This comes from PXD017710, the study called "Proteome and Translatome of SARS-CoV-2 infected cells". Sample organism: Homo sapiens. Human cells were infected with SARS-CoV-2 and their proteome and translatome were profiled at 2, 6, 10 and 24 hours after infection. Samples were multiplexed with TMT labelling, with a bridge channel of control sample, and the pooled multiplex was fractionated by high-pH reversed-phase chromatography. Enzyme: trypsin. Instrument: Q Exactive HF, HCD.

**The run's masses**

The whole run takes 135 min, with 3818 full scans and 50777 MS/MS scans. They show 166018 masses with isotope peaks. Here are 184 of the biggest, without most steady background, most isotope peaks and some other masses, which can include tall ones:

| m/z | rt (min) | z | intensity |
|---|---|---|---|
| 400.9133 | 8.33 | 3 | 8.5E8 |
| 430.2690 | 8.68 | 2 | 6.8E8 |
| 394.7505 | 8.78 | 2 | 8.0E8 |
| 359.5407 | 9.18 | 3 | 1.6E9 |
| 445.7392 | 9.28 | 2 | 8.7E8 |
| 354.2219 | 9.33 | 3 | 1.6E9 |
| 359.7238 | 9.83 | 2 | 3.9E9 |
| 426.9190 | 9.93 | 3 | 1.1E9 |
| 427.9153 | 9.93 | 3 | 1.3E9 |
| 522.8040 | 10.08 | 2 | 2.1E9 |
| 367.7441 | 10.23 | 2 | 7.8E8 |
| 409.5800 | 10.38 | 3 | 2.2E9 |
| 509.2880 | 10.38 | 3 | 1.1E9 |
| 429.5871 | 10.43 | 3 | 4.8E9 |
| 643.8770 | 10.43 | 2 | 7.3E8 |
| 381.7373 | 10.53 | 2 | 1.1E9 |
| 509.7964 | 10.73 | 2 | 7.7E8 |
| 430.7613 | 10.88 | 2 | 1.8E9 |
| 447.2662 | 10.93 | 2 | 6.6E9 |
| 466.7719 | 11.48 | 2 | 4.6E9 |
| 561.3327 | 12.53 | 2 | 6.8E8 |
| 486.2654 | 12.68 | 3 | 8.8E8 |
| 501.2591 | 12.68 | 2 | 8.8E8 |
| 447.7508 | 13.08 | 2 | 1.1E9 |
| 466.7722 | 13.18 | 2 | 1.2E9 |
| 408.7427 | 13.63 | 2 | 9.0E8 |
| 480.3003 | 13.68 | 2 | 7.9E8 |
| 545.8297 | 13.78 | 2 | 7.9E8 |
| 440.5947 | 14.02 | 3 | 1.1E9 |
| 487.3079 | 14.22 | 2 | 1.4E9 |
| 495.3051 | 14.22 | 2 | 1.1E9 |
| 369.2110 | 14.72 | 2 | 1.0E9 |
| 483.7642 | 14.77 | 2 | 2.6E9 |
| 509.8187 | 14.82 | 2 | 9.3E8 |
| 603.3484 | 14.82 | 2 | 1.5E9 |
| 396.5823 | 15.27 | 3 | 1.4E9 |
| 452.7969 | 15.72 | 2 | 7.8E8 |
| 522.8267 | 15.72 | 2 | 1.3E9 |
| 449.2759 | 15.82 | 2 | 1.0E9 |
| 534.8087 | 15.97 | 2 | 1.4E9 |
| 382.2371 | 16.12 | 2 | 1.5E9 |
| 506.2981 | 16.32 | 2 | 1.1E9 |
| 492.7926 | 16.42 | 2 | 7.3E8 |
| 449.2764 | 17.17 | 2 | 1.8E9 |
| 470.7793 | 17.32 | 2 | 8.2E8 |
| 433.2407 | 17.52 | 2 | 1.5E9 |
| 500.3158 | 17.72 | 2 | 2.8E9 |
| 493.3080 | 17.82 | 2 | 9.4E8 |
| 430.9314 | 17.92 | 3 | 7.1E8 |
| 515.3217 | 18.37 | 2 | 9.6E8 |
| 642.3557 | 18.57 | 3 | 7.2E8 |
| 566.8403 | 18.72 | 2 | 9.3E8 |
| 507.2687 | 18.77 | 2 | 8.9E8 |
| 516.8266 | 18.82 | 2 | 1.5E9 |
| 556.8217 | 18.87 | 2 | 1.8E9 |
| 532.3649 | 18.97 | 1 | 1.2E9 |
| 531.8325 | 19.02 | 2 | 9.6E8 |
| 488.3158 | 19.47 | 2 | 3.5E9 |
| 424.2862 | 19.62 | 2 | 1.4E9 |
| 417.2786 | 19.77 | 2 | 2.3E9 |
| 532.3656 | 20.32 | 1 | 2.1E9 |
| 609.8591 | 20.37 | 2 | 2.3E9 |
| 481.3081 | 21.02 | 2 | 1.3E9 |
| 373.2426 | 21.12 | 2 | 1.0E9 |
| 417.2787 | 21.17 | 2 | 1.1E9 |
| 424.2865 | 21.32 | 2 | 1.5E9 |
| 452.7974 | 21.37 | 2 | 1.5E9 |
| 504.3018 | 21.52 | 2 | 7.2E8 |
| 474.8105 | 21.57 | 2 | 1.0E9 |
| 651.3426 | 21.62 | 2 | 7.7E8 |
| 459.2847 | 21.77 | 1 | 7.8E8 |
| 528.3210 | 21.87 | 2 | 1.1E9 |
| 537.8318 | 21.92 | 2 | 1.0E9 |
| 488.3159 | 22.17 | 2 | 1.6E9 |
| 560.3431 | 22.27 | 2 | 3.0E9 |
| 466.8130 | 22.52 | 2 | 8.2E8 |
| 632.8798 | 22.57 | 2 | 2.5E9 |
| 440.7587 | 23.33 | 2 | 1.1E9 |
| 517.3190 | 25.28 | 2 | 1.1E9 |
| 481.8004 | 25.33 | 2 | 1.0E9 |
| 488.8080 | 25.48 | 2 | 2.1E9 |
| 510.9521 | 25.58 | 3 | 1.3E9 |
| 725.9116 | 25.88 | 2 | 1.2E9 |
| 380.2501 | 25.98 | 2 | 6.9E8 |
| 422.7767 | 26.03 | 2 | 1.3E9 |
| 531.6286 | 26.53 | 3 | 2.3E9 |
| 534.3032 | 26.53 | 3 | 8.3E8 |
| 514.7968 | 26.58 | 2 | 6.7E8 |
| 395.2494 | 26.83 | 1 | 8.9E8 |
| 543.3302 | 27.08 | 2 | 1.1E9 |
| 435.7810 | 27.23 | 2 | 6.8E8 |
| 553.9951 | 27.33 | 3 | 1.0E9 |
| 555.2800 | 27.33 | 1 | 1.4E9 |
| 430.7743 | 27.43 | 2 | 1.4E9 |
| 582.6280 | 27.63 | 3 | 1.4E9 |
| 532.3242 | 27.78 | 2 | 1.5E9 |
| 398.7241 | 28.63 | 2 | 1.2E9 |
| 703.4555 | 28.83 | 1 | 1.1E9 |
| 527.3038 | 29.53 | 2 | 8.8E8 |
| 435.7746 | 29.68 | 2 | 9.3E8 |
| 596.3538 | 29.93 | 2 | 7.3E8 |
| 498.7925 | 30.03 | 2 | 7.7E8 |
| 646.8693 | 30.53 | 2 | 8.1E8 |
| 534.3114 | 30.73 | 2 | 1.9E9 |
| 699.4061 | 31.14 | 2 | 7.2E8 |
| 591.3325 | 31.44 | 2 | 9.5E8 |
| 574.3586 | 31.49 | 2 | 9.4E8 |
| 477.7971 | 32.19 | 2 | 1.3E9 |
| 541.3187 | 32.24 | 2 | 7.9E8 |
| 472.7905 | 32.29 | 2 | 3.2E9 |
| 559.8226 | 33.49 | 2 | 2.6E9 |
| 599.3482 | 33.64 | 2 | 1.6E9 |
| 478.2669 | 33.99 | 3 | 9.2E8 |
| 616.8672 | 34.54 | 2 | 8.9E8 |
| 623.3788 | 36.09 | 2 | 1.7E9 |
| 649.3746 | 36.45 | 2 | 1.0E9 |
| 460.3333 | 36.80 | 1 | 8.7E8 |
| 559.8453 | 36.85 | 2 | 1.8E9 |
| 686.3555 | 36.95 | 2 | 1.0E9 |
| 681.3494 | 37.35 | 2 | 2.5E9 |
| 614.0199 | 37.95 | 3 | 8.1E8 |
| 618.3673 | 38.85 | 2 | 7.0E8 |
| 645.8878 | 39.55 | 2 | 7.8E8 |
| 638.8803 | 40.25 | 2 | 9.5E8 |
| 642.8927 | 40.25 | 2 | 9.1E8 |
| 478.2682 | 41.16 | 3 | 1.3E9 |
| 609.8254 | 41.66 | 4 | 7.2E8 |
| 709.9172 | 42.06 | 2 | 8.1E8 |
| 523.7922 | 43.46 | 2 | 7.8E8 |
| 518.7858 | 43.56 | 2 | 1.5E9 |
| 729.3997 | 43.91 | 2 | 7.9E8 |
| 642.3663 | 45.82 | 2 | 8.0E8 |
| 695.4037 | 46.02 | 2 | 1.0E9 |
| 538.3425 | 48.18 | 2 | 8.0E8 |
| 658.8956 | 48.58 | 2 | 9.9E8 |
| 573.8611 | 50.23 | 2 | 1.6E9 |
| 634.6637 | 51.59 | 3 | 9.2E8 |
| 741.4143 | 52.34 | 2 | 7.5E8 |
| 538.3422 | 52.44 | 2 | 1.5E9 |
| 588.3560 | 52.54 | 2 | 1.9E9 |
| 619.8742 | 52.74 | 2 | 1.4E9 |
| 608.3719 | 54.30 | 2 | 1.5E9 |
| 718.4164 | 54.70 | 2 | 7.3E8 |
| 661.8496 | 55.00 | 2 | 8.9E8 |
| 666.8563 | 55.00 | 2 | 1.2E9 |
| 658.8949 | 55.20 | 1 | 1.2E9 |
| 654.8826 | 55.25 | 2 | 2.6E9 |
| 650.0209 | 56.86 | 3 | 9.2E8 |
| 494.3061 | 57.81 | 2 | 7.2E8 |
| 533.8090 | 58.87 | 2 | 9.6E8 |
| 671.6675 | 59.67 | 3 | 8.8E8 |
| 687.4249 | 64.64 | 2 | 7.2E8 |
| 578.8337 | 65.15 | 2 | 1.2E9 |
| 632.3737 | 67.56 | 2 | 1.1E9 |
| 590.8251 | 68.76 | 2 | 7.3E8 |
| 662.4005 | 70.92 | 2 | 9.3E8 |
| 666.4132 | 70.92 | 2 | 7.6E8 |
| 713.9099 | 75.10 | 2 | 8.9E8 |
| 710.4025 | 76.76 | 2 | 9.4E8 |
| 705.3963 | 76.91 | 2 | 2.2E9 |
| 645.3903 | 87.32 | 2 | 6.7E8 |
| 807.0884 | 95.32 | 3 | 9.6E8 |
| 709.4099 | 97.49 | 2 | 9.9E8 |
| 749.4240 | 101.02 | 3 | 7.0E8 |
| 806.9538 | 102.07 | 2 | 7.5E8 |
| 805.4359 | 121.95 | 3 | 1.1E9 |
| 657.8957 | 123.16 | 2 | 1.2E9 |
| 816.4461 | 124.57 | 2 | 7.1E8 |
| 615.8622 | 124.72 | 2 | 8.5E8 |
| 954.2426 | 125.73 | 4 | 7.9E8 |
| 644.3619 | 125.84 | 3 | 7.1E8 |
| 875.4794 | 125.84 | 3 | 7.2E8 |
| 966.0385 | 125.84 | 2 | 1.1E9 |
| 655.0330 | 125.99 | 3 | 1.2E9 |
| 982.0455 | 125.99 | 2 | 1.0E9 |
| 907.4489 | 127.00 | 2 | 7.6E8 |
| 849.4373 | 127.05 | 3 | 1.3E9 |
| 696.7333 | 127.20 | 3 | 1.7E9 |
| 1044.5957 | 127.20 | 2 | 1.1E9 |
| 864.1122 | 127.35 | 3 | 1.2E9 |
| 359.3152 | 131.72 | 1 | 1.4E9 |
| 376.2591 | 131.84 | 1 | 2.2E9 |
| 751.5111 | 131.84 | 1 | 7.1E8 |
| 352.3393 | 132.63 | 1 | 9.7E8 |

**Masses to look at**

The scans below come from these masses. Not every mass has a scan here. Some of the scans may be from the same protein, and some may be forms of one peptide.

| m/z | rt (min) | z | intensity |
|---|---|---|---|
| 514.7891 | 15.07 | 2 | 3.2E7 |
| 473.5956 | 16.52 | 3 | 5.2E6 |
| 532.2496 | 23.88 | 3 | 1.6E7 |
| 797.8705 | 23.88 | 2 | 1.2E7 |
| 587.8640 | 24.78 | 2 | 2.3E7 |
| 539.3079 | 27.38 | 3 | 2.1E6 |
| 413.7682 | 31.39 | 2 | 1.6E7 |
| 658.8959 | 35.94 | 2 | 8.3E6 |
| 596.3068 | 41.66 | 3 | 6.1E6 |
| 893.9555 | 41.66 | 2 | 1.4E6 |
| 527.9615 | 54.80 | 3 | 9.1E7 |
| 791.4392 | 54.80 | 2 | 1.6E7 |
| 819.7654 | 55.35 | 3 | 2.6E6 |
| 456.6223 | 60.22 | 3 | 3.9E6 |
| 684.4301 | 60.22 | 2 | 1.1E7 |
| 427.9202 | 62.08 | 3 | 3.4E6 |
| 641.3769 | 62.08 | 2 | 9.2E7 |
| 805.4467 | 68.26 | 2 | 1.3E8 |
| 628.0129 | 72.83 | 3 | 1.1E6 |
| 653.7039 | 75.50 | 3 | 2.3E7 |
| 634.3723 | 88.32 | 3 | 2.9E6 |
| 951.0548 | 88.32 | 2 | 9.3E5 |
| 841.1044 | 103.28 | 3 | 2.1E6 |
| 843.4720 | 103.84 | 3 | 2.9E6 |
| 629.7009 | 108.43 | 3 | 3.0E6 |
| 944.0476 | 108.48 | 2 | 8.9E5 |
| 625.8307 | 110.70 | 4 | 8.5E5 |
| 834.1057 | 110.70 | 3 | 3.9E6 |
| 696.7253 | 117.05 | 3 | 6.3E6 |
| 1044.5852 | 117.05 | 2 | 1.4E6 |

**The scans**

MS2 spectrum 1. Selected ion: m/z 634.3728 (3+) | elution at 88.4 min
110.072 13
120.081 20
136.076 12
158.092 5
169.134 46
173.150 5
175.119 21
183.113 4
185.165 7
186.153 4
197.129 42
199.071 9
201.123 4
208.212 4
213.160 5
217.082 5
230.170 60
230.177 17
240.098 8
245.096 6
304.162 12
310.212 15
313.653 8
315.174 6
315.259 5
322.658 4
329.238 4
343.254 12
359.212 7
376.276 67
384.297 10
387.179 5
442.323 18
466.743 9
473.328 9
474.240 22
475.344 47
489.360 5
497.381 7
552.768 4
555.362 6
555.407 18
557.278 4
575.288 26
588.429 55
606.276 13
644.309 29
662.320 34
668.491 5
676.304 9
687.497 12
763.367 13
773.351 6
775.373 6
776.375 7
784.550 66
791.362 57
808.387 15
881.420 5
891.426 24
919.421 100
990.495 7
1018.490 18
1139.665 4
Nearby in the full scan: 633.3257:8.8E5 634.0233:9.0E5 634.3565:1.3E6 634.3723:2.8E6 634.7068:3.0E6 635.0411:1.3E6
First choice: (tmt)-EDTSEQVVPVLVK(tmt) - 99%
From: Multidrug resistance-associated protein 1 (ABCC1, P33527)
Assignments:
* 169.134 = int(VP-CO)
* 185.165 = int(VL-CO)
* 197.129 = int(VP)
* 199.071 = int(DT-H2O)
* 213.160 = int(VL)
* 217.082 = int(DT)
* 230.170 = tag ion
* 310.212 = int(PVL)
* 359.212 = b1+
* 376.276 = y1+
* 474.240 = b2+
* 475.344 = y2+
* 557.278 = b3-H2O+
* 575.288 = b3+
* 588.429 = y3+
* 644.309 = b4-H2O+
* 662.320 = b4+
* 687.497 = y4+
* 763.367 = a5+
* 773.351 = b5-H2O+
* 784.550 = y5+
* 791.362 = b5+
* 891.426 = a6+
* 919.421 = b6+
* 990.495 = a7+
* 1018.490 = b7+

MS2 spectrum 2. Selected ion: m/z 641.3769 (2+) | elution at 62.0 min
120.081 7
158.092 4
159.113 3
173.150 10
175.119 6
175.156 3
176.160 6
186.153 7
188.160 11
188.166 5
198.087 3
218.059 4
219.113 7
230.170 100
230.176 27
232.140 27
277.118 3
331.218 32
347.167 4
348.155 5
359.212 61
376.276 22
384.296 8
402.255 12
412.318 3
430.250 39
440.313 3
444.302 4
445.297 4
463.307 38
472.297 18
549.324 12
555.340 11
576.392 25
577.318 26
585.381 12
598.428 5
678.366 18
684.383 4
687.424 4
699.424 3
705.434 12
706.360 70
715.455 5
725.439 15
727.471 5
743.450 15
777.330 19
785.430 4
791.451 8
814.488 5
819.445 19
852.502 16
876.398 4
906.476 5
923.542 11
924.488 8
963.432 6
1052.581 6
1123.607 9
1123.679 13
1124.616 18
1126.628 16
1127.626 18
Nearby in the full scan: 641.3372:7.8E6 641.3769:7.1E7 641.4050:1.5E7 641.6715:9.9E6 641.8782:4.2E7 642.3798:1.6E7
First choice: (tmt)-EAFEISK(tmt) - 99%
From: 14-3-3 protein zeta/delta (YWHAZ, P63104) (or a close relative)
Assignments:
* 120.081 = F immonium
* 219.113 = int(AF)
* 230.170 = tag ion
* 277.118 = int(FE)
* 331.218 = a1+
* 348.155 = int(AFE)
* 359.212 = b1+
* 376.276 = y1+
* 402.255 = a2+
* 430.250 = b2+
* 445.297 = y2-H2O+
* 463.307 = y2+
* 549.324 = a3+
* 576.392 = y3+
* 577.318 = b3+
* 678.366 = a4+
* 687.424 = y4-H2O+
* 705.434 = y4+
* 706.360 = b4+
* 791.451 = a5+
* 819.445 = b5+
* 852.502 = y5+
* 906.476 = b6+
* 923.542 = y6+

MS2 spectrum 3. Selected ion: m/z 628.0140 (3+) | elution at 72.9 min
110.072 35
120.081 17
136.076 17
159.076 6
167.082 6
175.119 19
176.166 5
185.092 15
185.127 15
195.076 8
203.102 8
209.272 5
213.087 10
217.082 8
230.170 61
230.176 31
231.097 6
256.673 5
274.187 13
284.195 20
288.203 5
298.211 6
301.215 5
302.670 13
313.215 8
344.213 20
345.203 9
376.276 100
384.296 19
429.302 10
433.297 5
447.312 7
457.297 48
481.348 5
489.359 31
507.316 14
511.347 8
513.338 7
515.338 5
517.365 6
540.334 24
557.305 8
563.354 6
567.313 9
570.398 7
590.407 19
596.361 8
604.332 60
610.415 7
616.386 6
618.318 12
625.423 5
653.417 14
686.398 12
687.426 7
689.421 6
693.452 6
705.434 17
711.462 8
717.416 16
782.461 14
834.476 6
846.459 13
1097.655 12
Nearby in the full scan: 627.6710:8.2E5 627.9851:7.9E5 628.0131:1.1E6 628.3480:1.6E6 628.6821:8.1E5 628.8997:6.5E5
First choice: (tmt)-NLM(ox)IETTEDTIK(tmt) - 99%
From: RNA-binding protein 47 (RBM47, A0AV96)
Assignments:
* 230.170 = tag ion
* 344.213 = b1+
* 376.276 = y1+
* 429.302 = a2+
* 457.297 = b2+
* 489.359 = y2+
* 540.334 = b3-CH4SO+
* 590.407 = y3+
* 604.332 = b3+
* 653.417 = b4-CH4SO+
* 687.426 = y4-H2O+
* 689.421 = a4+
* 705.434 = y4+
* 717.416 = b4+
* 782.461 = b5-CH4SO+
* 834.476 = y5+
* 846.459 = b5+

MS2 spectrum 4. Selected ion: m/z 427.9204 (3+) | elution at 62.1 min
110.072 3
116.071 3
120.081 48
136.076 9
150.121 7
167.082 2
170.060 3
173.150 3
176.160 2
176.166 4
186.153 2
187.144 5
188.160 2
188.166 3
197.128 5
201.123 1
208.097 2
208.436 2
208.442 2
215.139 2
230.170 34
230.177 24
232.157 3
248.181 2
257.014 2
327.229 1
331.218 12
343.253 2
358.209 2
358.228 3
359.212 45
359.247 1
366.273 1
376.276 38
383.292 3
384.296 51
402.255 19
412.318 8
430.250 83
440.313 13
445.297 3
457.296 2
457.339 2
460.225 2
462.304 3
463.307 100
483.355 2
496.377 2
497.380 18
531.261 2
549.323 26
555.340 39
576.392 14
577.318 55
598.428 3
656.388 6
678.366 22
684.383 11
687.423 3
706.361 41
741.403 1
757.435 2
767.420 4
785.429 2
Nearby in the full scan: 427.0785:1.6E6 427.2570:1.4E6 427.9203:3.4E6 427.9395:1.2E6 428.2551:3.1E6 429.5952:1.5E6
The same neutral mass as scan 2, in a different charge state and at about the same time. Recurring here: that scan's b1+, b2+, b3+, b4+, y1+, y2+ and y3+.
First choice: (tmt)-EAFEISK(tmt) - 99%
From: 14-3-3 protein zeta/delta (YWHAZ, P63104) (or a close relative)
Assignments:
* 120.081 = F immonium
* 201.123 = int(IS)
* 230.170 = tag ion
* 232.157 = y2++
* 331.218 = a1+
* 359.212 = b1+
* 359.247 = y1-NH3+
* 376.276 = y1+
* 402.255 = a2+
* 430.250 = b2+
* 445.297 = y2-H2O+
* 463.307 = y2+
* 549.323 = a3+
* 576.392 = y3+
* 577.318 = b3+
* 678.366 = a4+
* 687.423 = y4-H2O+
* 706.361 = b4+

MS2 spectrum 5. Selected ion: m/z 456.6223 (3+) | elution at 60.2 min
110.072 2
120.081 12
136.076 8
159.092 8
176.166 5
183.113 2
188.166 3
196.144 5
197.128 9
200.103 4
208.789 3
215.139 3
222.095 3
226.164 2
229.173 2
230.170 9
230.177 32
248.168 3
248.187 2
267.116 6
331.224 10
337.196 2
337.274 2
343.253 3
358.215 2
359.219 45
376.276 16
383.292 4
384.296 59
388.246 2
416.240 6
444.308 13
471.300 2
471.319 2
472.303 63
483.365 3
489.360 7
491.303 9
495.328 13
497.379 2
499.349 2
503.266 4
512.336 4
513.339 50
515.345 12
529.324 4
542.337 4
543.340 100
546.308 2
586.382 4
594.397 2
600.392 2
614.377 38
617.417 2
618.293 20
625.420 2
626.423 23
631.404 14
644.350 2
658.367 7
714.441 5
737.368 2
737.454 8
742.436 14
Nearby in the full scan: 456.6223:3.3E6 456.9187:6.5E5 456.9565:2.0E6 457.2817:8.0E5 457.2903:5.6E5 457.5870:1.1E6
First choice: (tmt)-ELGRGLHK(tmt) - 95%
From: Striated muscle preferentially expressed protein kinase (SPEG, Q15772)
Assignments:
* 110.072 = H immonium
* 230.170 = tag ion
* 331.224 = a1+
* 359.219 = b1+
* 376.276 = y1+
* 444.308 = a2+
* 472.303 = b2+
* 495.328 = y2-H2O+
* 513.339 = y2+
* 529.324 = b3+
* 626.423 = y3+
* 742.436 = b5+

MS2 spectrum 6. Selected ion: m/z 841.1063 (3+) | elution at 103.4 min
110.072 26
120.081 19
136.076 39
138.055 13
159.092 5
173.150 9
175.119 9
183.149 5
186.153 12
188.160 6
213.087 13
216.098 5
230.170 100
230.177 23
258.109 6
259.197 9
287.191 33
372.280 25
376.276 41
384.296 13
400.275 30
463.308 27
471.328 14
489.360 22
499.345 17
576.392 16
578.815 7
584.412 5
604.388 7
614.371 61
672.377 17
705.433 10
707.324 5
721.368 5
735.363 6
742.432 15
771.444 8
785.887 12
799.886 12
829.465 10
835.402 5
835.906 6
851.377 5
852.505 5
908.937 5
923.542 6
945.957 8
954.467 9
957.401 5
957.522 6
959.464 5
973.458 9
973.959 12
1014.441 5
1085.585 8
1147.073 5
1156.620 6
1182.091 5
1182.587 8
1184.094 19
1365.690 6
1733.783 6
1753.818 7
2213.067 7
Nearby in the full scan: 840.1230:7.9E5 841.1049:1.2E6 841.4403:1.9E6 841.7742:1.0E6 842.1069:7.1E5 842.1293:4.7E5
Relative to scan 4, the neutral mass is about 1239.56 Da heavier. Shared peaks include scan 4's y1+, y2+ and y3+.
First choice: (tmt)-GIVDQSQQAYQEAFEISK(tmt) with a sodium ion in place of a proton (+21.982 Da); the site is not settled - 90%
From: 14-3-3 protein zeta/delta (YWHAZ, P63104)
Assignments:
* 120.081 = F immonium
* 136.076 = Y immonium
* 216.098 = int(QS)
* 230.170 = tag ion
* 259.197 = a1+
* 287.191 = b1+
* 372.280 = a2+
* 376.276 = y1+
* 400.275 = b2+
* 463.308 = y2+
* 499.345 = b3+
* 576.392 = y3+
* 614.371 = b4+
* 705.433 = y4+
* 742.432 = b5+
* 829.465 = b6+
* 852.505 = y5+
* 923.542 = y6+
* 945.957 = y14-NH3++
* 954.467 = y14++
* 957.522 = b7+
* 1085.585 = b8+
* 1156.620 = b9+
* 1365.690 = y9+

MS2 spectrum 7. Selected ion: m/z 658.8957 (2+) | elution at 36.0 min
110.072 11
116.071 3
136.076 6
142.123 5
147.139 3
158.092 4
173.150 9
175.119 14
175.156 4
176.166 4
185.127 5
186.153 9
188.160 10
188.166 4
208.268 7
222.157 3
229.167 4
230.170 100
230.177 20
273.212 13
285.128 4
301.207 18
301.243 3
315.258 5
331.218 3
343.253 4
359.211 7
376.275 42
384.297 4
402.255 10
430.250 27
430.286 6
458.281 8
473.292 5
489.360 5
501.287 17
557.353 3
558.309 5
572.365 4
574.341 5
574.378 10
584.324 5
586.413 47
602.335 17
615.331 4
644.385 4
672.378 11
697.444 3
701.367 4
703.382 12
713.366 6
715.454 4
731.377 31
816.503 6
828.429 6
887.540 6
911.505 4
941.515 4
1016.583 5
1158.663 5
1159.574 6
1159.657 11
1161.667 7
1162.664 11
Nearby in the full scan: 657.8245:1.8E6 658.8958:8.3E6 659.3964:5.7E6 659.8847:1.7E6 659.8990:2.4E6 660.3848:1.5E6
First choice: (tmt)-AEATEPLK(tmt) - 99%
From: Transcription initiation factor TFIID subunit 6 (TAF6, P49848)
Assignments:
* 230.170 = tag ion
* 273.212 = a1+
* 301.207 = b1+
* 376.275 = y1+
* 402.255 = a2+
* 430.250 = b2+
* 473.292 = a3+
* 489.360 = y2+
* 501.287 = b3+
* 574.341 = a4+
* 584.324 = b4-H2O+
* 586.413 = y3+
* 602.335 = b4+
* 697.444 = y4-H2O+
* 703.382 = a5+
* 713.366 = b5-H2O+
* 715.454 = y4+
* 731.377 = b5+
* 816.503 = y5+
* 828.429 = b6+
* 887.540 = y6+
* 941.515 = b7+
* 1016.583 = y7+

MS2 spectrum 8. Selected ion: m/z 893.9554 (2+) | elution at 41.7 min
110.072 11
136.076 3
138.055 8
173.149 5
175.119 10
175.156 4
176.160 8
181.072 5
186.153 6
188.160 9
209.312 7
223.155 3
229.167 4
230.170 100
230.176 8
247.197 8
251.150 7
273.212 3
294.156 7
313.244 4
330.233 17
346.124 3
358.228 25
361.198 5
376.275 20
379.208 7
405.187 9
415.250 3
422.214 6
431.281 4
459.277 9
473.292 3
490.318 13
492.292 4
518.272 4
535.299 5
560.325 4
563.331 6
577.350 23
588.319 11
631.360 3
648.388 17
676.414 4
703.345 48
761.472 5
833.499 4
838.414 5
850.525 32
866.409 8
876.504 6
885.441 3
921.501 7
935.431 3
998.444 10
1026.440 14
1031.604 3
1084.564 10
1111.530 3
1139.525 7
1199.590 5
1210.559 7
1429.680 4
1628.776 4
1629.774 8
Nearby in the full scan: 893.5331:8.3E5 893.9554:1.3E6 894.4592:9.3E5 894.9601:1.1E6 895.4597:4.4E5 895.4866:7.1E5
First choice: (tmt)-QTEDYC(cam)LASNK(tmt) - 99%
From: Kunitz-type protease inhibitor 1 (SPINT1, O43278)
Assignments:
* 136.076 = Y immonium
* 230.170 = tag ion
* 330.233 = a1+
* 346.124 = int(TED)
* 358.228 = b1+
* 376.275 = y1+
* 431.281 = a2+
* 459.277 = b2+
* 473.292 = y2-NH3+
* 490.318 = y2+
* 560.325 = a3+
* 577.350 = y3+
* 588.319 = b3+
* 631.360 = y4-NH3+
* 648.388 = y4+
* 703.345 = b4+
* 761.472 = y5+
* 838.414 = a5+
* 866.409 = b5+
* 885.441 = precursor-NH3++
* 921.501 = y6+
* 998.444 = a6+
* 1026.440 = b6+
* 1084.564 = y7+
* 1111.530 = a7+
* 1139.525 = b7+
* 1199.590 = y8+
* 1210.559 = b8+
* 1429.680 = y10+

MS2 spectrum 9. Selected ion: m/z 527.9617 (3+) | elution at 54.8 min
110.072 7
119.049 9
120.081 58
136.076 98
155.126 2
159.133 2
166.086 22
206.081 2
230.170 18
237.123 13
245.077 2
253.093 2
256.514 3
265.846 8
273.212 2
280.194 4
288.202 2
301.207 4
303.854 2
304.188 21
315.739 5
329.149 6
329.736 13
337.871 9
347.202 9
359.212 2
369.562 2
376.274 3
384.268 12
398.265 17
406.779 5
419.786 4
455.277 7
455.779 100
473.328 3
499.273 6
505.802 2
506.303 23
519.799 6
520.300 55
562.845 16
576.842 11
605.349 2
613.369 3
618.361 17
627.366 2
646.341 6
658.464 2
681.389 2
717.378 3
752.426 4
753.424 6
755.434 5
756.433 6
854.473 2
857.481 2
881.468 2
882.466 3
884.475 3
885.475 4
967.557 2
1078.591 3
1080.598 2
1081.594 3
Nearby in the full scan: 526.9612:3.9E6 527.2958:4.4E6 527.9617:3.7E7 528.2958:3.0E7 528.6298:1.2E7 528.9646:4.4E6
First choice: (tmt)-AK(tmt)HDELTYF - 99%
From: Cystatin-B (CSTB, P04080)
Assignments:
* 110.072 = H immonium
* 120.081 = F immonium
* 136.076 = Y immonium
* 166.086 = y1+
* 230.170 = tag ion
* 245.077 = int(DE)
* 253.093 = int(HD)
* 273.212 = a1+
* 301.207 = b1+
* 329.149 = y2+
* 329.736 = b2++
* 398.265 = b3++
* 455.779 = b4++
* 520.300 = b5++
* 576.842 = b6++
* 618.361 = b7-H2O++
* 627.366 = b7++
* 658.464 = b2+

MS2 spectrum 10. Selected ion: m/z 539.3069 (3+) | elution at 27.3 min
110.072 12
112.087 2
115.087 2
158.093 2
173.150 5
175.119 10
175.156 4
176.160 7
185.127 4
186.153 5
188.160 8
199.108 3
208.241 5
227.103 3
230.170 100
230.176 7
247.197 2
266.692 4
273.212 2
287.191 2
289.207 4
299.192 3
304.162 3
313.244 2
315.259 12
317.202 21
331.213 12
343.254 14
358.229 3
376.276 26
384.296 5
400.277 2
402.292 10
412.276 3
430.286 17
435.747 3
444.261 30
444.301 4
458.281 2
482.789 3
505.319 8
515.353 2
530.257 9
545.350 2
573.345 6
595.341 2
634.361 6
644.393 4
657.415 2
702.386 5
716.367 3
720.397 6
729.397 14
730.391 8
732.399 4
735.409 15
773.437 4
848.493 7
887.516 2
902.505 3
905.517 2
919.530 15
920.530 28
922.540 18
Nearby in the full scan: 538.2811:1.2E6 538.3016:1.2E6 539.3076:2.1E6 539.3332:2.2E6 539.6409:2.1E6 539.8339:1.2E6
First choice: (tmt)-SIPSDPEERK(tmt) - 99%
From: Chromodomain-helicase-DNA-binding protein 1 (CHD1, O14646)
Assignments:
* 112.087 = R-NH3 immonium
* 230.170 = tag ion
* 266.692 = y2++
* 289.207 = a1+
* 317.202 = b1+
* 331.213 = y3++
* 376.276 = y1+
* 402.292 = a2+
* 412.276 = b2-H2O+
* 430.286 = b2+
* 435.747 = y5-NH3++
* 444.261 = y5++
* 515.353 = y2-NH3+
* 644.393 = y3-NH3+
* 729.397 = b5+
* 773.437 = y4-NH3+
* 887.516 = y5+

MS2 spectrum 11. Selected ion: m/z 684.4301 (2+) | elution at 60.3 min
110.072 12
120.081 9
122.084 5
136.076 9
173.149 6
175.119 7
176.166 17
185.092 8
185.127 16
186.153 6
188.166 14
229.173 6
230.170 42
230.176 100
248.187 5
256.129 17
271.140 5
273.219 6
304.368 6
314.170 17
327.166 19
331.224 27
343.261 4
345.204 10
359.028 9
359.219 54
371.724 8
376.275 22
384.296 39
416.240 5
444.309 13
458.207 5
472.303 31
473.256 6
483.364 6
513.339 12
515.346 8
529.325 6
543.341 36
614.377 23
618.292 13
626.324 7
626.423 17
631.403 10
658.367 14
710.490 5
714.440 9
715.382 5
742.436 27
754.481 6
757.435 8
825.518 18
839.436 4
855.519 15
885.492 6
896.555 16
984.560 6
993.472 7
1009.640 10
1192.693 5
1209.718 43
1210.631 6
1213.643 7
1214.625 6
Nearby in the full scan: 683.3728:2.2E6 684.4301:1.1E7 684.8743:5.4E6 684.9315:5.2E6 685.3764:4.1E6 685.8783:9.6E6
The same neutral mass as scan 5, in a different charge state and at about the same time. Shared peaks include scan 5's b1+, b2+, b3+, b5+, y1+, y2+ and y3+.
First choice: (tmt)-ELGRGLHK(tmt) - 98%
From: Striated muscle preferentially expressed protein kinase (SPEG, Q15772)
Assignments:
* 110.072 = H immonium
* 230.170 = tag ion
* 331.224 = a1+
* 359.219 = b1+
* 371.724 = b5++
* 376.275 = y1+
* 444.309 = a2+
* 472.303 = b2+
* 513.339 = y2+
* 529.325 = b3+
* 626.423 = y3+
* 742.436 = b5+
* 855.519 = b6+
* 896.555 = y6+
* 1009.640 = y7+

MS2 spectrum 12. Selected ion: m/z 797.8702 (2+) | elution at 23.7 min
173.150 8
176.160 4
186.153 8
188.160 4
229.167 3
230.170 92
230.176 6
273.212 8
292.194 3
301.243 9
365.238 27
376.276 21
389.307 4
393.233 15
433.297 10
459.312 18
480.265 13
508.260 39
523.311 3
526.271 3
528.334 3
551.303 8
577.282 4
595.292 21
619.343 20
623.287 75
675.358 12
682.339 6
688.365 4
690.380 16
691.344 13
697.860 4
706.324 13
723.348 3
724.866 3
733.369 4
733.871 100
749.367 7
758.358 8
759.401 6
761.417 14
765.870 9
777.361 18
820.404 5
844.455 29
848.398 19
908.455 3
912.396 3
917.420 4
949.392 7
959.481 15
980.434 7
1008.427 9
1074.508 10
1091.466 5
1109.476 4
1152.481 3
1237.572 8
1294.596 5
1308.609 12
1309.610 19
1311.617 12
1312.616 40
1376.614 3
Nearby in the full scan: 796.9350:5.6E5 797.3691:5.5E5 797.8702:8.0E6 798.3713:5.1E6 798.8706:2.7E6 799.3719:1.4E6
First choice: (tmt)-YDDM(ox)AAC(cam)M(ox)K(tmt) - 99%
From: 14-3-3 protein zeta/delta (YWHAZ, P63104)
Assignments:
* 230.170 = tag ion
* 365.238 = a1+
* 376.276 = y1+
* 393.233 = b1+
* 459.312 = y2-CH4SO+
* 480.265 = a2+
* 508.260 = b2+
* 523.311 = y2+
* 595.292 = a3+
* 619.343 = y3-CH4SO+
* 623.287 = b3+
* 690.380 = y4-CH4SO+
* 706.324 = b4-CH4SO+
* 761.417 = y5-CH4SO+
* 765.870 = precursor-CH4SO++
* 777.361 = b5-CH4SO+
* 848.398 = b6-CH4SO+
* 908.455 = y6-CH4SO+
* 912.396 = b6+
* 1008.427 = b7-CH4SO+

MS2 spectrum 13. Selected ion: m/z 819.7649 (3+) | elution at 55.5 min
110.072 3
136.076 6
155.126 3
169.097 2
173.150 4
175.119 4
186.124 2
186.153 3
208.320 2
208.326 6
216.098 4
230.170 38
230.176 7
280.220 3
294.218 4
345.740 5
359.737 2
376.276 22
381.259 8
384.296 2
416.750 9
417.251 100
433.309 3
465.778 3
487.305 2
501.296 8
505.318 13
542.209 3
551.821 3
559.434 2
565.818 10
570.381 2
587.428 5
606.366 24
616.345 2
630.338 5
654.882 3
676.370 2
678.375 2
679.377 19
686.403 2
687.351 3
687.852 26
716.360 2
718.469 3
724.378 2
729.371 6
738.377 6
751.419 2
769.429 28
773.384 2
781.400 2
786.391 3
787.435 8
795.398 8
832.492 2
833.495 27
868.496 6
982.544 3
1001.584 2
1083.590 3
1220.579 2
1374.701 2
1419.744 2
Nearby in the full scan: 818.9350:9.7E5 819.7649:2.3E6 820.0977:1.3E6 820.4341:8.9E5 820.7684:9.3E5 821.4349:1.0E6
First choice: (tmt)-K(tmt)MDPAEEDTNVYTEK(tmt) - 99%
From: Syndecan-2 (SDC2, P34741)
Assignments:
* 136.076 = Y immonium
* 169.097 = int(PA)
* 216.098 = int(TN)
* 230.170 = tag ion
* 294.218 = b1++
* 359.737 = b2++
* 376.276 = y1+
* 417.251 = b3++
* 465.778 = b4++
* 487.305 = y2-H2O+
* 501.296 = b5++
* 505.318 = y2+
* 542.209 = int(PAEED)
* 559.434 = a1+
* 565.818 = b6++
* 587.428 = b1+
* 606.366 = y3+
* 630.338 = b7++
* 687.852 = b8++
* 718.469 = b2+
* 729.371 = b9-H2O++
* 738.377 = b9++
* 751.419 = y4-H2O+
* 769.429 = y4+
* 786.391 = b10-H2O++
* 795.398 = b10++
* 833.495 = b3+
* 868.496 = y5+
* 982.544 = y6+
* 1001.584 = b5+
* 1083.590 = y7+
* 1374.701 = b8+

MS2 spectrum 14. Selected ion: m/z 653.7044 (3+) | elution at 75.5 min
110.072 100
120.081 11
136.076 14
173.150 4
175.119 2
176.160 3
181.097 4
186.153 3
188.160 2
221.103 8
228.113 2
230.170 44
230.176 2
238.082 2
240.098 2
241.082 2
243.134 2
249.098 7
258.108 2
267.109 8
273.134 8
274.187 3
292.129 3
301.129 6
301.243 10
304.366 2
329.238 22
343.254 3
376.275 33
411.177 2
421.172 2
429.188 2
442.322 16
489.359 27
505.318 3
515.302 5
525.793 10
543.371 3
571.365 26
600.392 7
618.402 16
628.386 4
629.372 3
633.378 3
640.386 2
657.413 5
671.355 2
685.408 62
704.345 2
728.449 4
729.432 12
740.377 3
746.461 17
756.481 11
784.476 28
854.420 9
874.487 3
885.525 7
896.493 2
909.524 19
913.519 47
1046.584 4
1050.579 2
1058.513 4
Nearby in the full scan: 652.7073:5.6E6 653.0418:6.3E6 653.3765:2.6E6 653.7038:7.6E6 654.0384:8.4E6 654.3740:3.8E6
First choice: (tmt)-VLENVEHYQELK(tmt) - 99%
From: Alpha-1,3/1,6-mannosyltransferase ALG2 (ALG2, Q9H553)
Assignments:
* 110.072 = H immonium
* 136.076 = Y immonium
* 230.170 = tag ion
* 240.098 = int(QE-H2O)
* 243.134 = int(LE)
* 249.098 = int(EH-H2O)
* 258.108 = int(QE)
* 267.109 = int(EH)
* 273.134 = int(HY-CO)
* 292.129 = int(YQ)
* 301.129 = int(HY)
* 301.243 = a1+
* 329.238 = b1+
* 376.275 = y1+
* 421.172 = int(YQE)
* 429.188 = int(HYQ)
* 442.322 = b2+
* 489.359 = y2+
* 525.793 = b7++
* 543.371 = a3+
* 571.365 = b3+
* 600.392 = y3-H2O+
* 618.402 = y3+
* 657.413 = a4+
* 671.355 = b9++
* 685.408 = b4+
* 728.449 = y4-H2O+
* 729.432 = y4-NH3+
* 746.461 = y4+
* 756.481 = a5+
* 784.476 = b5+
* 885.525 = a6+
* 896.493 = b6-NH3+
* 909.524 = y5+
* 913.519 = b6+
* 1046.584 = y6+
* 1050.579 = b7+

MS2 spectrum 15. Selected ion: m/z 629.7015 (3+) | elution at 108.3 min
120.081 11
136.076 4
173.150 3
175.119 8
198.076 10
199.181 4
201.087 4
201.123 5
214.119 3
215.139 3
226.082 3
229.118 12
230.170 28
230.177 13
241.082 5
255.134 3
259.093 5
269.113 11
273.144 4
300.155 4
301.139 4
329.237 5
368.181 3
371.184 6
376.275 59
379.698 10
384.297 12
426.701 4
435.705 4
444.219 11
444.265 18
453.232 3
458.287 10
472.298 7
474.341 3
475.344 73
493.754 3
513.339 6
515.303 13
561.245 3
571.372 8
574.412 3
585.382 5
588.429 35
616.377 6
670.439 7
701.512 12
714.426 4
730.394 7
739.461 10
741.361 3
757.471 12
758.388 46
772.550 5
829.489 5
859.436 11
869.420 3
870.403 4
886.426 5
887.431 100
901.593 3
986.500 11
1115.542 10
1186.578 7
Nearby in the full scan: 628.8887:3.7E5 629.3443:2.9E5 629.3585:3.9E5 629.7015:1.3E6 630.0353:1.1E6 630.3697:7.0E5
First choice: (tmt)-VDANEEVEALIVK(tmt) - 99%
From: Multidrug resistance-associated protein 1 (ABCC1, P33527)
Assignments:
* 201.087 = int(EA)
* 201.123 = int(EV-CO)
* 229.118 = int(EV)
* 230.170 = tag ion
* 241.082 = int(EE-H2O)
* 259.093 = int(EE)
* 300.155 = int(VEA)
* 329.237 = b1+
* 376.275 = y1+
* 444.265 = b2+
* 475.344 = y2+
* 515.303 = b3+
* 588.429 = y3+
* 701.512 = y4+
* 730.394 = a5+
* 741.361 = b5-NH3+
* 758.388 = b5+
* 772.550 = y5+
* 859.436 = a6+
* 869.420 = b6-H2O+
* 870.403 = b6-NH3+
* 887.431 = b6+
* 901.593 = y6+
* 986.500 = b7+
* 1115.542 = b8+
* 1186.578 = b9+

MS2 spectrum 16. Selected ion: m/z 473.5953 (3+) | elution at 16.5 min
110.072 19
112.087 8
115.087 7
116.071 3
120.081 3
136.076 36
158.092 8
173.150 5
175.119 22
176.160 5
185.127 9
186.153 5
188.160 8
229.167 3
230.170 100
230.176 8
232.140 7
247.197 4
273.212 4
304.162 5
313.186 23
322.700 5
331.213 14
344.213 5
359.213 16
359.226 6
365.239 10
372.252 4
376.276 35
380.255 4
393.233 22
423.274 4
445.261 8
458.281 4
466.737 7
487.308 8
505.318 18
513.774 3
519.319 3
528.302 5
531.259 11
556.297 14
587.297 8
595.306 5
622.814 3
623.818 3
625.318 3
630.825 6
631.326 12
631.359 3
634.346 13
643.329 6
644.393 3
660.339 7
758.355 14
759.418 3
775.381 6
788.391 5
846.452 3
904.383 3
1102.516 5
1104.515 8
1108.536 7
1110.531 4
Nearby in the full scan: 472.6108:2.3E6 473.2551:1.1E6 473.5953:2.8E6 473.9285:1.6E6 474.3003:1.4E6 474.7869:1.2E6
First choice: (tmt)-YYSDREK(tmt) - 99%
From: Chromodomain-helicase-DNA-binding protein 1 (CHD1, O14646)
Assignments:
* 112.087 = R-NH3 immonium
* 136.076 = Y immonium
* 230.170 = tag ion
* 322.700 = y3-NH3++
* 331.213 = y3++
* 365.239 = a1+
* 376.276 = y1+
* 393.233 = b1+
* 487.308 = y2-H2O+
* 505.318 = y2+
* 513.774 = y6++
* 528.302 = a2+
* 556.297 = b2+
* 625.318 = b3-H2O+
* 643.329 = b3+
* 644.393 = y3-NH3+
* 758.355 = b4+
* 759.418 = y4-NH3+
* 846.452 = y5-NH3+

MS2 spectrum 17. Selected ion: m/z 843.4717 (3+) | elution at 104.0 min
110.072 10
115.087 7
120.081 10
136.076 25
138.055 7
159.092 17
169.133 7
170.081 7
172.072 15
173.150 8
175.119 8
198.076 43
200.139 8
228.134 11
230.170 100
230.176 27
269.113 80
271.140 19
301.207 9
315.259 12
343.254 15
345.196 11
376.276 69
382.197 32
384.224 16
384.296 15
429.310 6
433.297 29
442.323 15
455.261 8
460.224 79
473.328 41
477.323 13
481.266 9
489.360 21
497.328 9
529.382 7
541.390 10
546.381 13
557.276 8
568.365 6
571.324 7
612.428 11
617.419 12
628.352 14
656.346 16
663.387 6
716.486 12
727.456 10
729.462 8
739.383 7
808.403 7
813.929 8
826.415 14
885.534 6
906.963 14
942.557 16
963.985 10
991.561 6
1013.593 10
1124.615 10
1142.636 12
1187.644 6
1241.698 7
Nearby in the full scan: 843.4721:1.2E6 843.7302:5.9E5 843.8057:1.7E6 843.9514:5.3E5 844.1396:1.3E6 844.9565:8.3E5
First choice: (tmt)-LVVADREEVEQEADNILK(tmt) - 99%
From: Diphthine methyl ester synthase (DPH5, Q9H2P9)
Assignments:
* 230.170 = tag ion
* 315.259 = a1+
* 343.254 = b1+
* 376.276 = y1+
* 442.323 = b2+
* 489.360 = y2+
* 541.390 = b3+
* 571.324 = b8++
* 612.428 = b4+
* 716.486 = y4+
* 727.456 = b5+
* 813.929 = b12++
* 906.963 = b14++
* 963.985 = b15++
* 1124.615 = b8-NH3+

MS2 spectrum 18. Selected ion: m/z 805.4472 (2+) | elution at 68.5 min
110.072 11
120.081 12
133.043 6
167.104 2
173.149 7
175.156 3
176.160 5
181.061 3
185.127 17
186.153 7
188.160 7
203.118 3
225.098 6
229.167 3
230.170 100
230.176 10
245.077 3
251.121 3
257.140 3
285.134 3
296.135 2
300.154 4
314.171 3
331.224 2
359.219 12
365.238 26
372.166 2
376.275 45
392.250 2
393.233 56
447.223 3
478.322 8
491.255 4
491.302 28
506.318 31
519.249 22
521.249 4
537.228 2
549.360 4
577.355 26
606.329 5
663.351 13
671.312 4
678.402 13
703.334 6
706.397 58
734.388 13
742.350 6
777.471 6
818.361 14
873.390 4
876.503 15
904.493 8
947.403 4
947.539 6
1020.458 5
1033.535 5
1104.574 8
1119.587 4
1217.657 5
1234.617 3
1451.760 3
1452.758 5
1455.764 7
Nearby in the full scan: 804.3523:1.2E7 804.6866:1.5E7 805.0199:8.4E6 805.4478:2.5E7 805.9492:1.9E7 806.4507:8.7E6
First choice: (tmt)-YLAEVAAGDDK(tmt) - 99%
From: 14-3-3 protein zeta/delta (YWHAZ, P63104)
Assignments:
* 185.127 = int(LA)
* 230.170 = tag ion
* 300.154 = int(AEV)
* 314.171 = int(LAE)
* 365.238 = a1+
* 376.275 = y1+
* 393.233 = b1+
* 478.322 = a2+
* 491.302 = y2+
* 506.318 = b2+
* 549.360 = a3+
* 577.355 = b3+
* 606.329 = y3+
* 663.351 = y4+
* 678.402 = a4+
* 706.397 = b4+
* 734.388 = y5+
* 876.503 = b6+
* 904.493 = y7+
* 947.539 = b7+
* 1033.535 = y8+
* 1104.574 = y9+
* 1119.587 = b9+
* 1217.657 = y10+
* 1234.617 = b10+

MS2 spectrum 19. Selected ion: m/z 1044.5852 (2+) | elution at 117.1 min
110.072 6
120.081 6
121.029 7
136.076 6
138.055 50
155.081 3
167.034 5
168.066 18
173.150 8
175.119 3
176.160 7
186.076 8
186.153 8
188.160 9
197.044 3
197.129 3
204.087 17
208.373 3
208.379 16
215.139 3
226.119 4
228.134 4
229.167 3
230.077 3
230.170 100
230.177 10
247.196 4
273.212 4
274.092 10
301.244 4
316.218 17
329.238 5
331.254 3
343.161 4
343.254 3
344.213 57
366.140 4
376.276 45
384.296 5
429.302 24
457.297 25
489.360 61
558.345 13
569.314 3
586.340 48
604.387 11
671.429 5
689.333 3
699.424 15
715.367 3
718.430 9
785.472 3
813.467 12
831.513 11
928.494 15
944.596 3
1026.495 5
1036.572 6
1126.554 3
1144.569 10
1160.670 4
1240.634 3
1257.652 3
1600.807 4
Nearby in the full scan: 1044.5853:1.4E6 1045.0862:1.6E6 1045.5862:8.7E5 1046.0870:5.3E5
First choice: (tmt)-NLELNDDTILNDIK(tmt) - 99%
From: Tetratricopeptide repeat protein 27 (TTC27, Q6P3X3)
Assignments:
* 197.129 = int(TI-H2O)
* 215.139 = int(TI)
* 228.134 = int(LN)
* 230.077 = int(ND)
* 230.170 = tag ion
* 316.218 = a1+
* 343.161 = int(LND)
* 344.213 = b1+
* 376.276 = y1+
* 429.302 = a2+
* 457.297 = b2+
* 489.360 = y2+
* 558.345 = a3+
* 569.314 = b3-NH3+
* 586.340 = b3+
* 604.387 = y3+
* 671.429 = a4+
* 699.424 = b4+
* 718.430 = y4+
* 785.472 = a5+
* 813.467 = b5+
* 831.513 = y5+
* 928.494 = b6+
* 944.596 = y6+
* 1026.495 = b7-NH3+
* 1126.554 = b8-H2O+
* 1144.569 = b8+
* 1160.670 = y8+
* 1240.634 = b9-NH3+
* 1257.652 = b9+

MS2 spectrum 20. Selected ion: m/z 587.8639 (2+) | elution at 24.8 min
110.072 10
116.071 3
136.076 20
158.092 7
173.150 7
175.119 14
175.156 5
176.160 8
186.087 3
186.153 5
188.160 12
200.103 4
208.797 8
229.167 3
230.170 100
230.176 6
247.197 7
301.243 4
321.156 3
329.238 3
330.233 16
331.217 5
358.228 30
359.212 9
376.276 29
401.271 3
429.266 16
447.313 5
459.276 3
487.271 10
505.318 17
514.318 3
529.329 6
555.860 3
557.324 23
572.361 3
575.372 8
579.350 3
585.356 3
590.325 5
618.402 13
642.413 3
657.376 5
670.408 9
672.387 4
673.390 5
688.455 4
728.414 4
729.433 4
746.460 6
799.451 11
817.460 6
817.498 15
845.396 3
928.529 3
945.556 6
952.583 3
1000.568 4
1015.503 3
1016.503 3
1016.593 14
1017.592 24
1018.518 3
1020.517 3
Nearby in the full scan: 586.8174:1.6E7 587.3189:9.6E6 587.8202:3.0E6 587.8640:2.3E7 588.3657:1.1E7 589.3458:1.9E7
First choice: (tmt)-QAVEAAK(tmt) - 50% / (tmt)-EQVAAAK(tmt) - 5%
From: Small ribosomal subunit protein mS22 (MRPS22, P82650), if the peptide is right
Assignments (best match):
* 230.170 = tag ion
* 330.233 = a1+
* 358.228 = b1+
* 376.276 = y1+
* 401.271 = a2+
* 429.266 = b2+
* 447.313 = y2+
* 579.350 = precursor-NH3++
* 657.376 = b4+
* 728.414 = b5+
* 729.433 = y5-NH3+
* 746.460 = y5+
* 799.451 = b6+
* 817.498 = y6+

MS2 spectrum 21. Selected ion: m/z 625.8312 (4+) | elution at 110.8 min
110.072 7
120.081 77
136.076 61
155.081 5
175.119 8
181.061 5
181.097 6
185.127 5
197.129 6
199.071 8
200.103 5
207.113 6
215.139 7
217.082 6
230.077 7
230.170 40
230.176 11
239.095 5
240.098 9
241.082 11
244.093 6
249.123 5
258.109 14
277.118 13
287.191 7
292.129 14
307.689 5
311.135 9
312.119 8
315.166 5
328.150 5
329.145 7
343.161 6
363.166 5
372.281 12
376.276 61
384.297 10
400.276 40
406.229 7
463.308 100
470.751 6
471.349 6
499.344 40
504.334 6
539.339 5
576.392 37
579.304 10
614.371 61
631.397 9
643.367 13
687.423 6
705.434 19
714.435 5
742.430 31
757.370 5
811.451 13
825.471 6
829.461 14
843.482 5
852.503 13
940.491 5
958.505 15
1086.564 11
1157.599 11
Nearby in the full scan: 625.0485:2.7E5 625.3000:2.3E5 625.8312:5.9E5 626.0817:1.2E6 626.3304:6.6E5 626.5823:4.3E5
Compared with scan 6, this peptide measures about 21.00 Da lighter. Recurring here: that scan's b4+, b5+, b6+, y1+, y2+, y3+, y4+ and y5+.
First choice: (tmt)-GIVDQSQ(deam)QAYQEAFEISK(tmt) - 98%
From: 14-3-3 protein zeta/delta (YWHAZ, P63104)
Assignments:
* 120.081 = F immonium
* 136.076 = Y immonium
* 199.071 = int(SQ(deam)-H2O)
* 200.103 = int(QA)
* 217.082 = int(SQ(deam))
* 230.170 = tag ion
* 244.093 = int(DQ)
* 249.123 = int(FE-CO)
* 258.109 = int(Q(deam)Q)
* 277.118 = int(FE)
* 287.191 = b1+
* 292.129 = int(YQ)
* 329.145 = int(Q(deam)QA)
* 343.161 = int(VDQ)
* 363.166 = int(QAY)
* 372.281 = a2+
* 376.276 = y1+
* 400.276 = b2+
* 463.308 = y2+
* 471.349 = a3+
* 499.344 = b3+
* 576.392 = y3+
* 614.371 = b4+
* 687.423 = y4-H2O+
* 705.434 = y4+
* 714.435 = a5+
* 742.430 = b5+
* 811.451 = b6-H2O+
* 829.461 = b6+
* 852.503 = y5+
* 940.491 = b7-H2O+
* 958.505 = b7+
* 1086.564 = b8+
* 1157.599 = b9+

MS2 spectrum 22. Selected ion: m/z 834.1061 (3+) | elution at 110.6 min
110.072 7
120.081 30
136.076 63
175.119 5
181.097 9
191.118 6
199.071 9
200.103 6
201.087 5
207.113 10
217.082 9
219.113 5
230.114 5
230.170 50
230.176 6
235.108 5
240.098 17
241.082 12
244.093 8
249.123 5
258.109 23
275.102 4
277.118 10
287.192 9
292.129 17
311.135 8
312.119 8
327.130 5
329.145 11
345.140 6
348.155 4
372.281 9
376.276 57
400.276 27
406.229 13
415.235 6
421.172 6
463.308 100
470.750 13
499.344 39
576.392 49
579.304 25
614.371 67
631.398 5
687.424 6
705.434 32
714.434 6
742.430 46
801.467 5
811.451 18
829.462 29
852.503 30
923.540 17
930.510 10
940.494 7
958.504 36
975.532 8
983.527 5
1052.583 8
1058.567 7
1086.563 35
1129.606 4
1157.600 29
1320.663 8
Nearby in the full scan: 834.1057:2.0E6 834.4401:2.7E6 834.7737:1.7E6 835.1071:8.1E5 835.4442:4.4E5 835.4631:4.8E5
The same neutral mass as scan 21, in a different charge state and at about the same time. Recurring here: scan 21's b7+, b8+, b9+, y1+, y2+, y3+, y4+ and y5+.
First choice: (tmt)-GIVDQSQ(deam)QAYQEAFEISK(tmt) - 98%
From: 14-3-3 protein zeta/delta (YWHAZ, P63104)
Assignments:
* 120.081 = F immonium
* 136.076 = Y immonium
* 191.118 = int(AF-CO)
* 199.071 = int(SQ(deam)-H2O)
* 200.103 = int(QA)
* 201.087 = int(EA)
* 207.113 = int(AY-CO)
* 217.082 = int(SQ(deam))
* 219.113 = int(AF)
* 230.114 = int(Q(deam)Q-CO)
* 230.170 = tag ion
* 235.108 = int(AY)
* 244.093 = int(DQ)
* 249.123 = int(FE-CO)
* 258.109 = int(Q(deam)Q)
* 277.118 = int(FE)
* 287.192 = b1+
* 292.129 = int(YQ)
* 327.130 = int(QSQ(deam)-H2O)
* 329.145 = int(Q(deam)QA)
* 345.140 = int(QSQ(deam))
* 348.155 = int(EAF)
* 372.281 = a2+
* 376.276 = y1+
* 400.276 = b2+
* 421.172 = int(YQE)
* 463.308 = y2+
* 499.344 = b3+
* 576.392 = y3+
* 614.371 = b4+
* 687.424 = y4-H2O+
* 705.434 = y4+
* 714.434 = a5+
* 742.430 = b5+
* 801.467 = a6+
* 811.451 = b6-H2O+
* 829.462 = b6+
* 852.503 = y5+
* 923.540 = y6+
* 930.510 = a7+
* 940.494 = b7-H2O+
* 958.504 = b7+
* 1052.583 = y7+
* 1058.567 = a8+
* 1086.563 = b8+
* 1129.606 = a9+
* 1157.600 = b9+
* 1320.663 = b10+

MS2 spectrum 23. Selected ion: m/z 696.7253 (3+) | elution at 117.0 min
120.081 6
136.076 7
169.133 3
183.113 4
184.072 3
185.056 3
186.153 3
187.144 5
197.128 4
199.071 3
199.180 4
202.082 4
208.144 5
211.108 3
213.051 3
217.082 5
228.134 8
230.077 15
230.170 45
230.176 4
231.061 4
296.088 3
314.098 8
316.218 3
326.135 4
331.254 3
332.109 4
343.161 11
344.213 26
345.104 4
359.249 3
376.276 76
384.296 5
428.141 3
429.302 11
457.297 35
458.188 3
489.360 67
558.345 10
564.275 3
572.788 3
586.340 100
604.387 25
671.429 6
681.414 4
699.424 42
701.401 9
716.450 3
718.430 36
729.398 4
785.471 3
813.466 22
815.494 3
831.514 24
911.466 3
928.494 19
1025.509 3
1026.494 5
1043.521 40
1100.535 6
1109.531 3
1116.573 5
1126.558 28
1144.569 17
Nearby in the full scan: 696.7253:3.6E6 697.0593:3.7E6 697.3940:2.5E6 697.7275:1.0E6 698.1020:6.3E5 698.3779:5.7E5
Same neutral mass as scan 19, at another charge and at about the same time. Shared peaks include scan 19's b5+, b6+, b8+, y1+, y2+, y3+, y4+ and y5+.
First choice: (tmt)-NLELNDDTILNDIK(tmt) - 99%
From: Tetratricopeptide repeat protein 27 (TTC27, Q6P3X3)
Assignments:
* 199.071 = int(DT-H2O)
* 202.082 = int(ND-CO)
* 217.082 = int(DT)
* 228.134 = int(LN)
* 230.077 = int(ND)
* 230.170 = tag ion
* 231.061 = int(DD)
* 314.098 = int(DDT-H2O)
* 316.218 = a1+
* 332.109 = int(DDT)
* 343.161 = int(LND)
* 344.213 = b1+
* 345.104 = int(NDD)
* 359.249 = y1-NH3+
* 376.276 = y1+
* 429.302 = a2+
* 457.297 = b2+
* 458.188 = int(LNDD)
* 489.360 = y2+
* 558.345 = a3+
* 586.340 = b3+
* 604.387 = y3+
* 671.429 = a4+
* 681.414 = b4-H2O+
* 699.424 = b4+
* 701.401 = y4-NH3+
* 718.430 = y4+
* 785.471 = a5+
* 813.466 = b5+
* 831.514 = y5+
* 911.466 = b6-NH3+
* 928.494 = b6+
* 1025.509 = b7-H2O+
* 1026.494 = b7-NH3+
* 1043.521 = b7+
* 1116.573 = a8+
* 1126.558 = b8-H2O+
* 1144.569 = b8+

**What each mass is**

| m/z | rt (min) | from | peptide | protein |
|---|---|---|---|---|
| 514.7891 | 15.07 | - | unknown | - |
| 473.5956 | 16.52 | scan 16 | (tmt)-YYSDREK(tmt) | CHD1 |
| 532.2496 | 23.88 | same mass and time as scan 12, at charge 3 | (tmt)-YDDM(ox)AAC(cam)M(ox)K(tmt) | YWHAZ |
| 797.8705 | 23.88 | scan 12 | (tmt)-YDDM(ox)AAC(cam)M(ox)K(tmt) | YWHAZ |
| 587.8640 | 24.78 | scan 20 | (tmt)-QAVEAAK(tmt) (only a guess) | MRPS22, if the peptide is right |
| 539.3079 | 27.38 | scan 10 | (tmt)-SIPSDPEERK(tmt) | CHD1 |
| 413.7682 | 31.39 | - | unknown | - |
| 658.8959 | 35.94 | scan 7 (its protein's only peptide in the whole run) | (tmt)-AEATEPLK(tmt) | TAF6 (rests on one peptide) |
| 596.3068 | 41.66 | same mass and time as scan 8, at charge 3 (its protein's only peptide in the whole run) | (tmt)-QTEDYC(cam)LASNK(tmt) | SPINT1 (rests on one peptide) |
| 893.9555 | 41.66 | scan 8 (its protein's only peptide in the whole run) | (tmt)-QTEDYC(cam)LASNK(tmt) | SPINT1 (rests on one peptide) |
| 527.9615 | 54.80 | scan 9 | (tmt)-AK(tmt)HDELTYF | CSTB |
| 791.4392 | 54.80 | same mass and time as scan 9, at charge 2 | (tmt)-AK(tmt)HDELTYF | CSTB |
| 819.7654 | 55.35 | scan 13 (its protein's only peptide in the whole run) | (tmt)-K(tmt)MDPAEEDTNVYTEK(tmt) | SDC2 (rests on one peptide) |
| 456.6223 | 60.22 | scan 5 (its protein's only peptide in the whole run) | (tmt)-ELGRGLHK(tmt) | SPEG (rests on one peptide) |
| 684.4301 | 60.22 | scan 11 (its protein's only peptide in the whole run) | (tmt)-ELGRGLHK(tmt) | SPEG (rests on one peptide) |
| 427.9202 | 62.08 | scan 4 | (tmt)-EAFEISK(tmt) | YWHAZ (or a close relative) |
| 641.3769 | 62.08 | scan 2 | (tmt)-EAFEISK(tmt) | YWHAZ (or a close relative) |
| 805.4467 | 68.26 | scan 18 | (tmt)-YLAEVAAGDDK(tmt) | YWHAZ |
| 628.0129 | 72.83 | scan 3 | (tmt)-NLM(ox)IETTEDTIK(tmt) | RBM47 |
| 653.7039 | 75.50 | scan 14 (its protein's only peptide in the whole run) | (tmt)-VLENVEHYQELK(tmt) | ALG2 (rests on one peptide) |
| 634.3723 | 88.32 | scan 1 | (tmt)-EDTSEQVVPVLVK(tmt) | ABCC1 |
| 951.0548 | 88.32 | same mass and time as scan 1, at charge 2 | (tmt)-EDTSEQVVPVLVK(tmt) | ABCC1 |
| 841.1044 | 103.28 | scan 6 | (tmt)-GIVDQSQQAYQEAFEISK(tmt) with a sodium ion in place of a proton (+21.982 Da) (unlocalised) | YWHAZ |
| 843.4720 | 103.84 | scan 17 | (tmt)-LVVADREEVEQEADNILK(tmt) | DPH5 |
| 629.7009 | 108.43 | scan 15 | (tmt)-VDANEEVEALIVK(tmt) | ABCC1 |
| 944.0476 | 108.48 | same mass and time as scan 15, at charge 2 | (tmt)-VDANEEVEALIVK(tmt) | ABCC1 |
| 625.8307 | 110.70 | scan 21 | (tmt)-GIVDQSQ(deam)QAYQEAFEISK(tmt) | YWHAZ |
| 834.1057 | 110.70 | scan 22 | (tmt)-GIVDQSQ(deam)QAYQEAFEISK(tmt) | YWHAZ |
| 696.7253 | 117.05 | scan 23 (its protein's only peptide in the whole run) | (tmt)-NLELNDDTILNDIK(tmt) | TTC27 (rests on one peptide) |
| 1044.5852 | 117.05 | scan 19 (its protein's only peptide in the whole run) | (tmt)-NLELNDDTILNDIK(tmt) | TTC27 (rests on one peptide) |

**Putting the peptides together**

- Scans 1 and 15: 2 peptides of Multidrug resistance-associated protein 1 (ABCC1, P33527). These scans cover residues 247-259 and 291-303 of its 1531 residues.
- Scans 2, 4, 6, 12, 18, 21 and 22: 4 peptides of 14-3-3 protein zeta/delta (YWHAZ, P63104). These scans cover residues 19-27, 128-138 and 140-157 of its 245 residues. 1 of the peptides could also come from a close relative.
- Scans 10 and 16: 2 peptides of Chromodomain-helicase-DNA-binding protein 1 (CHD1, O14646). These scans cover residues 1227-1236 and 1597-1603 of its 1710 residues.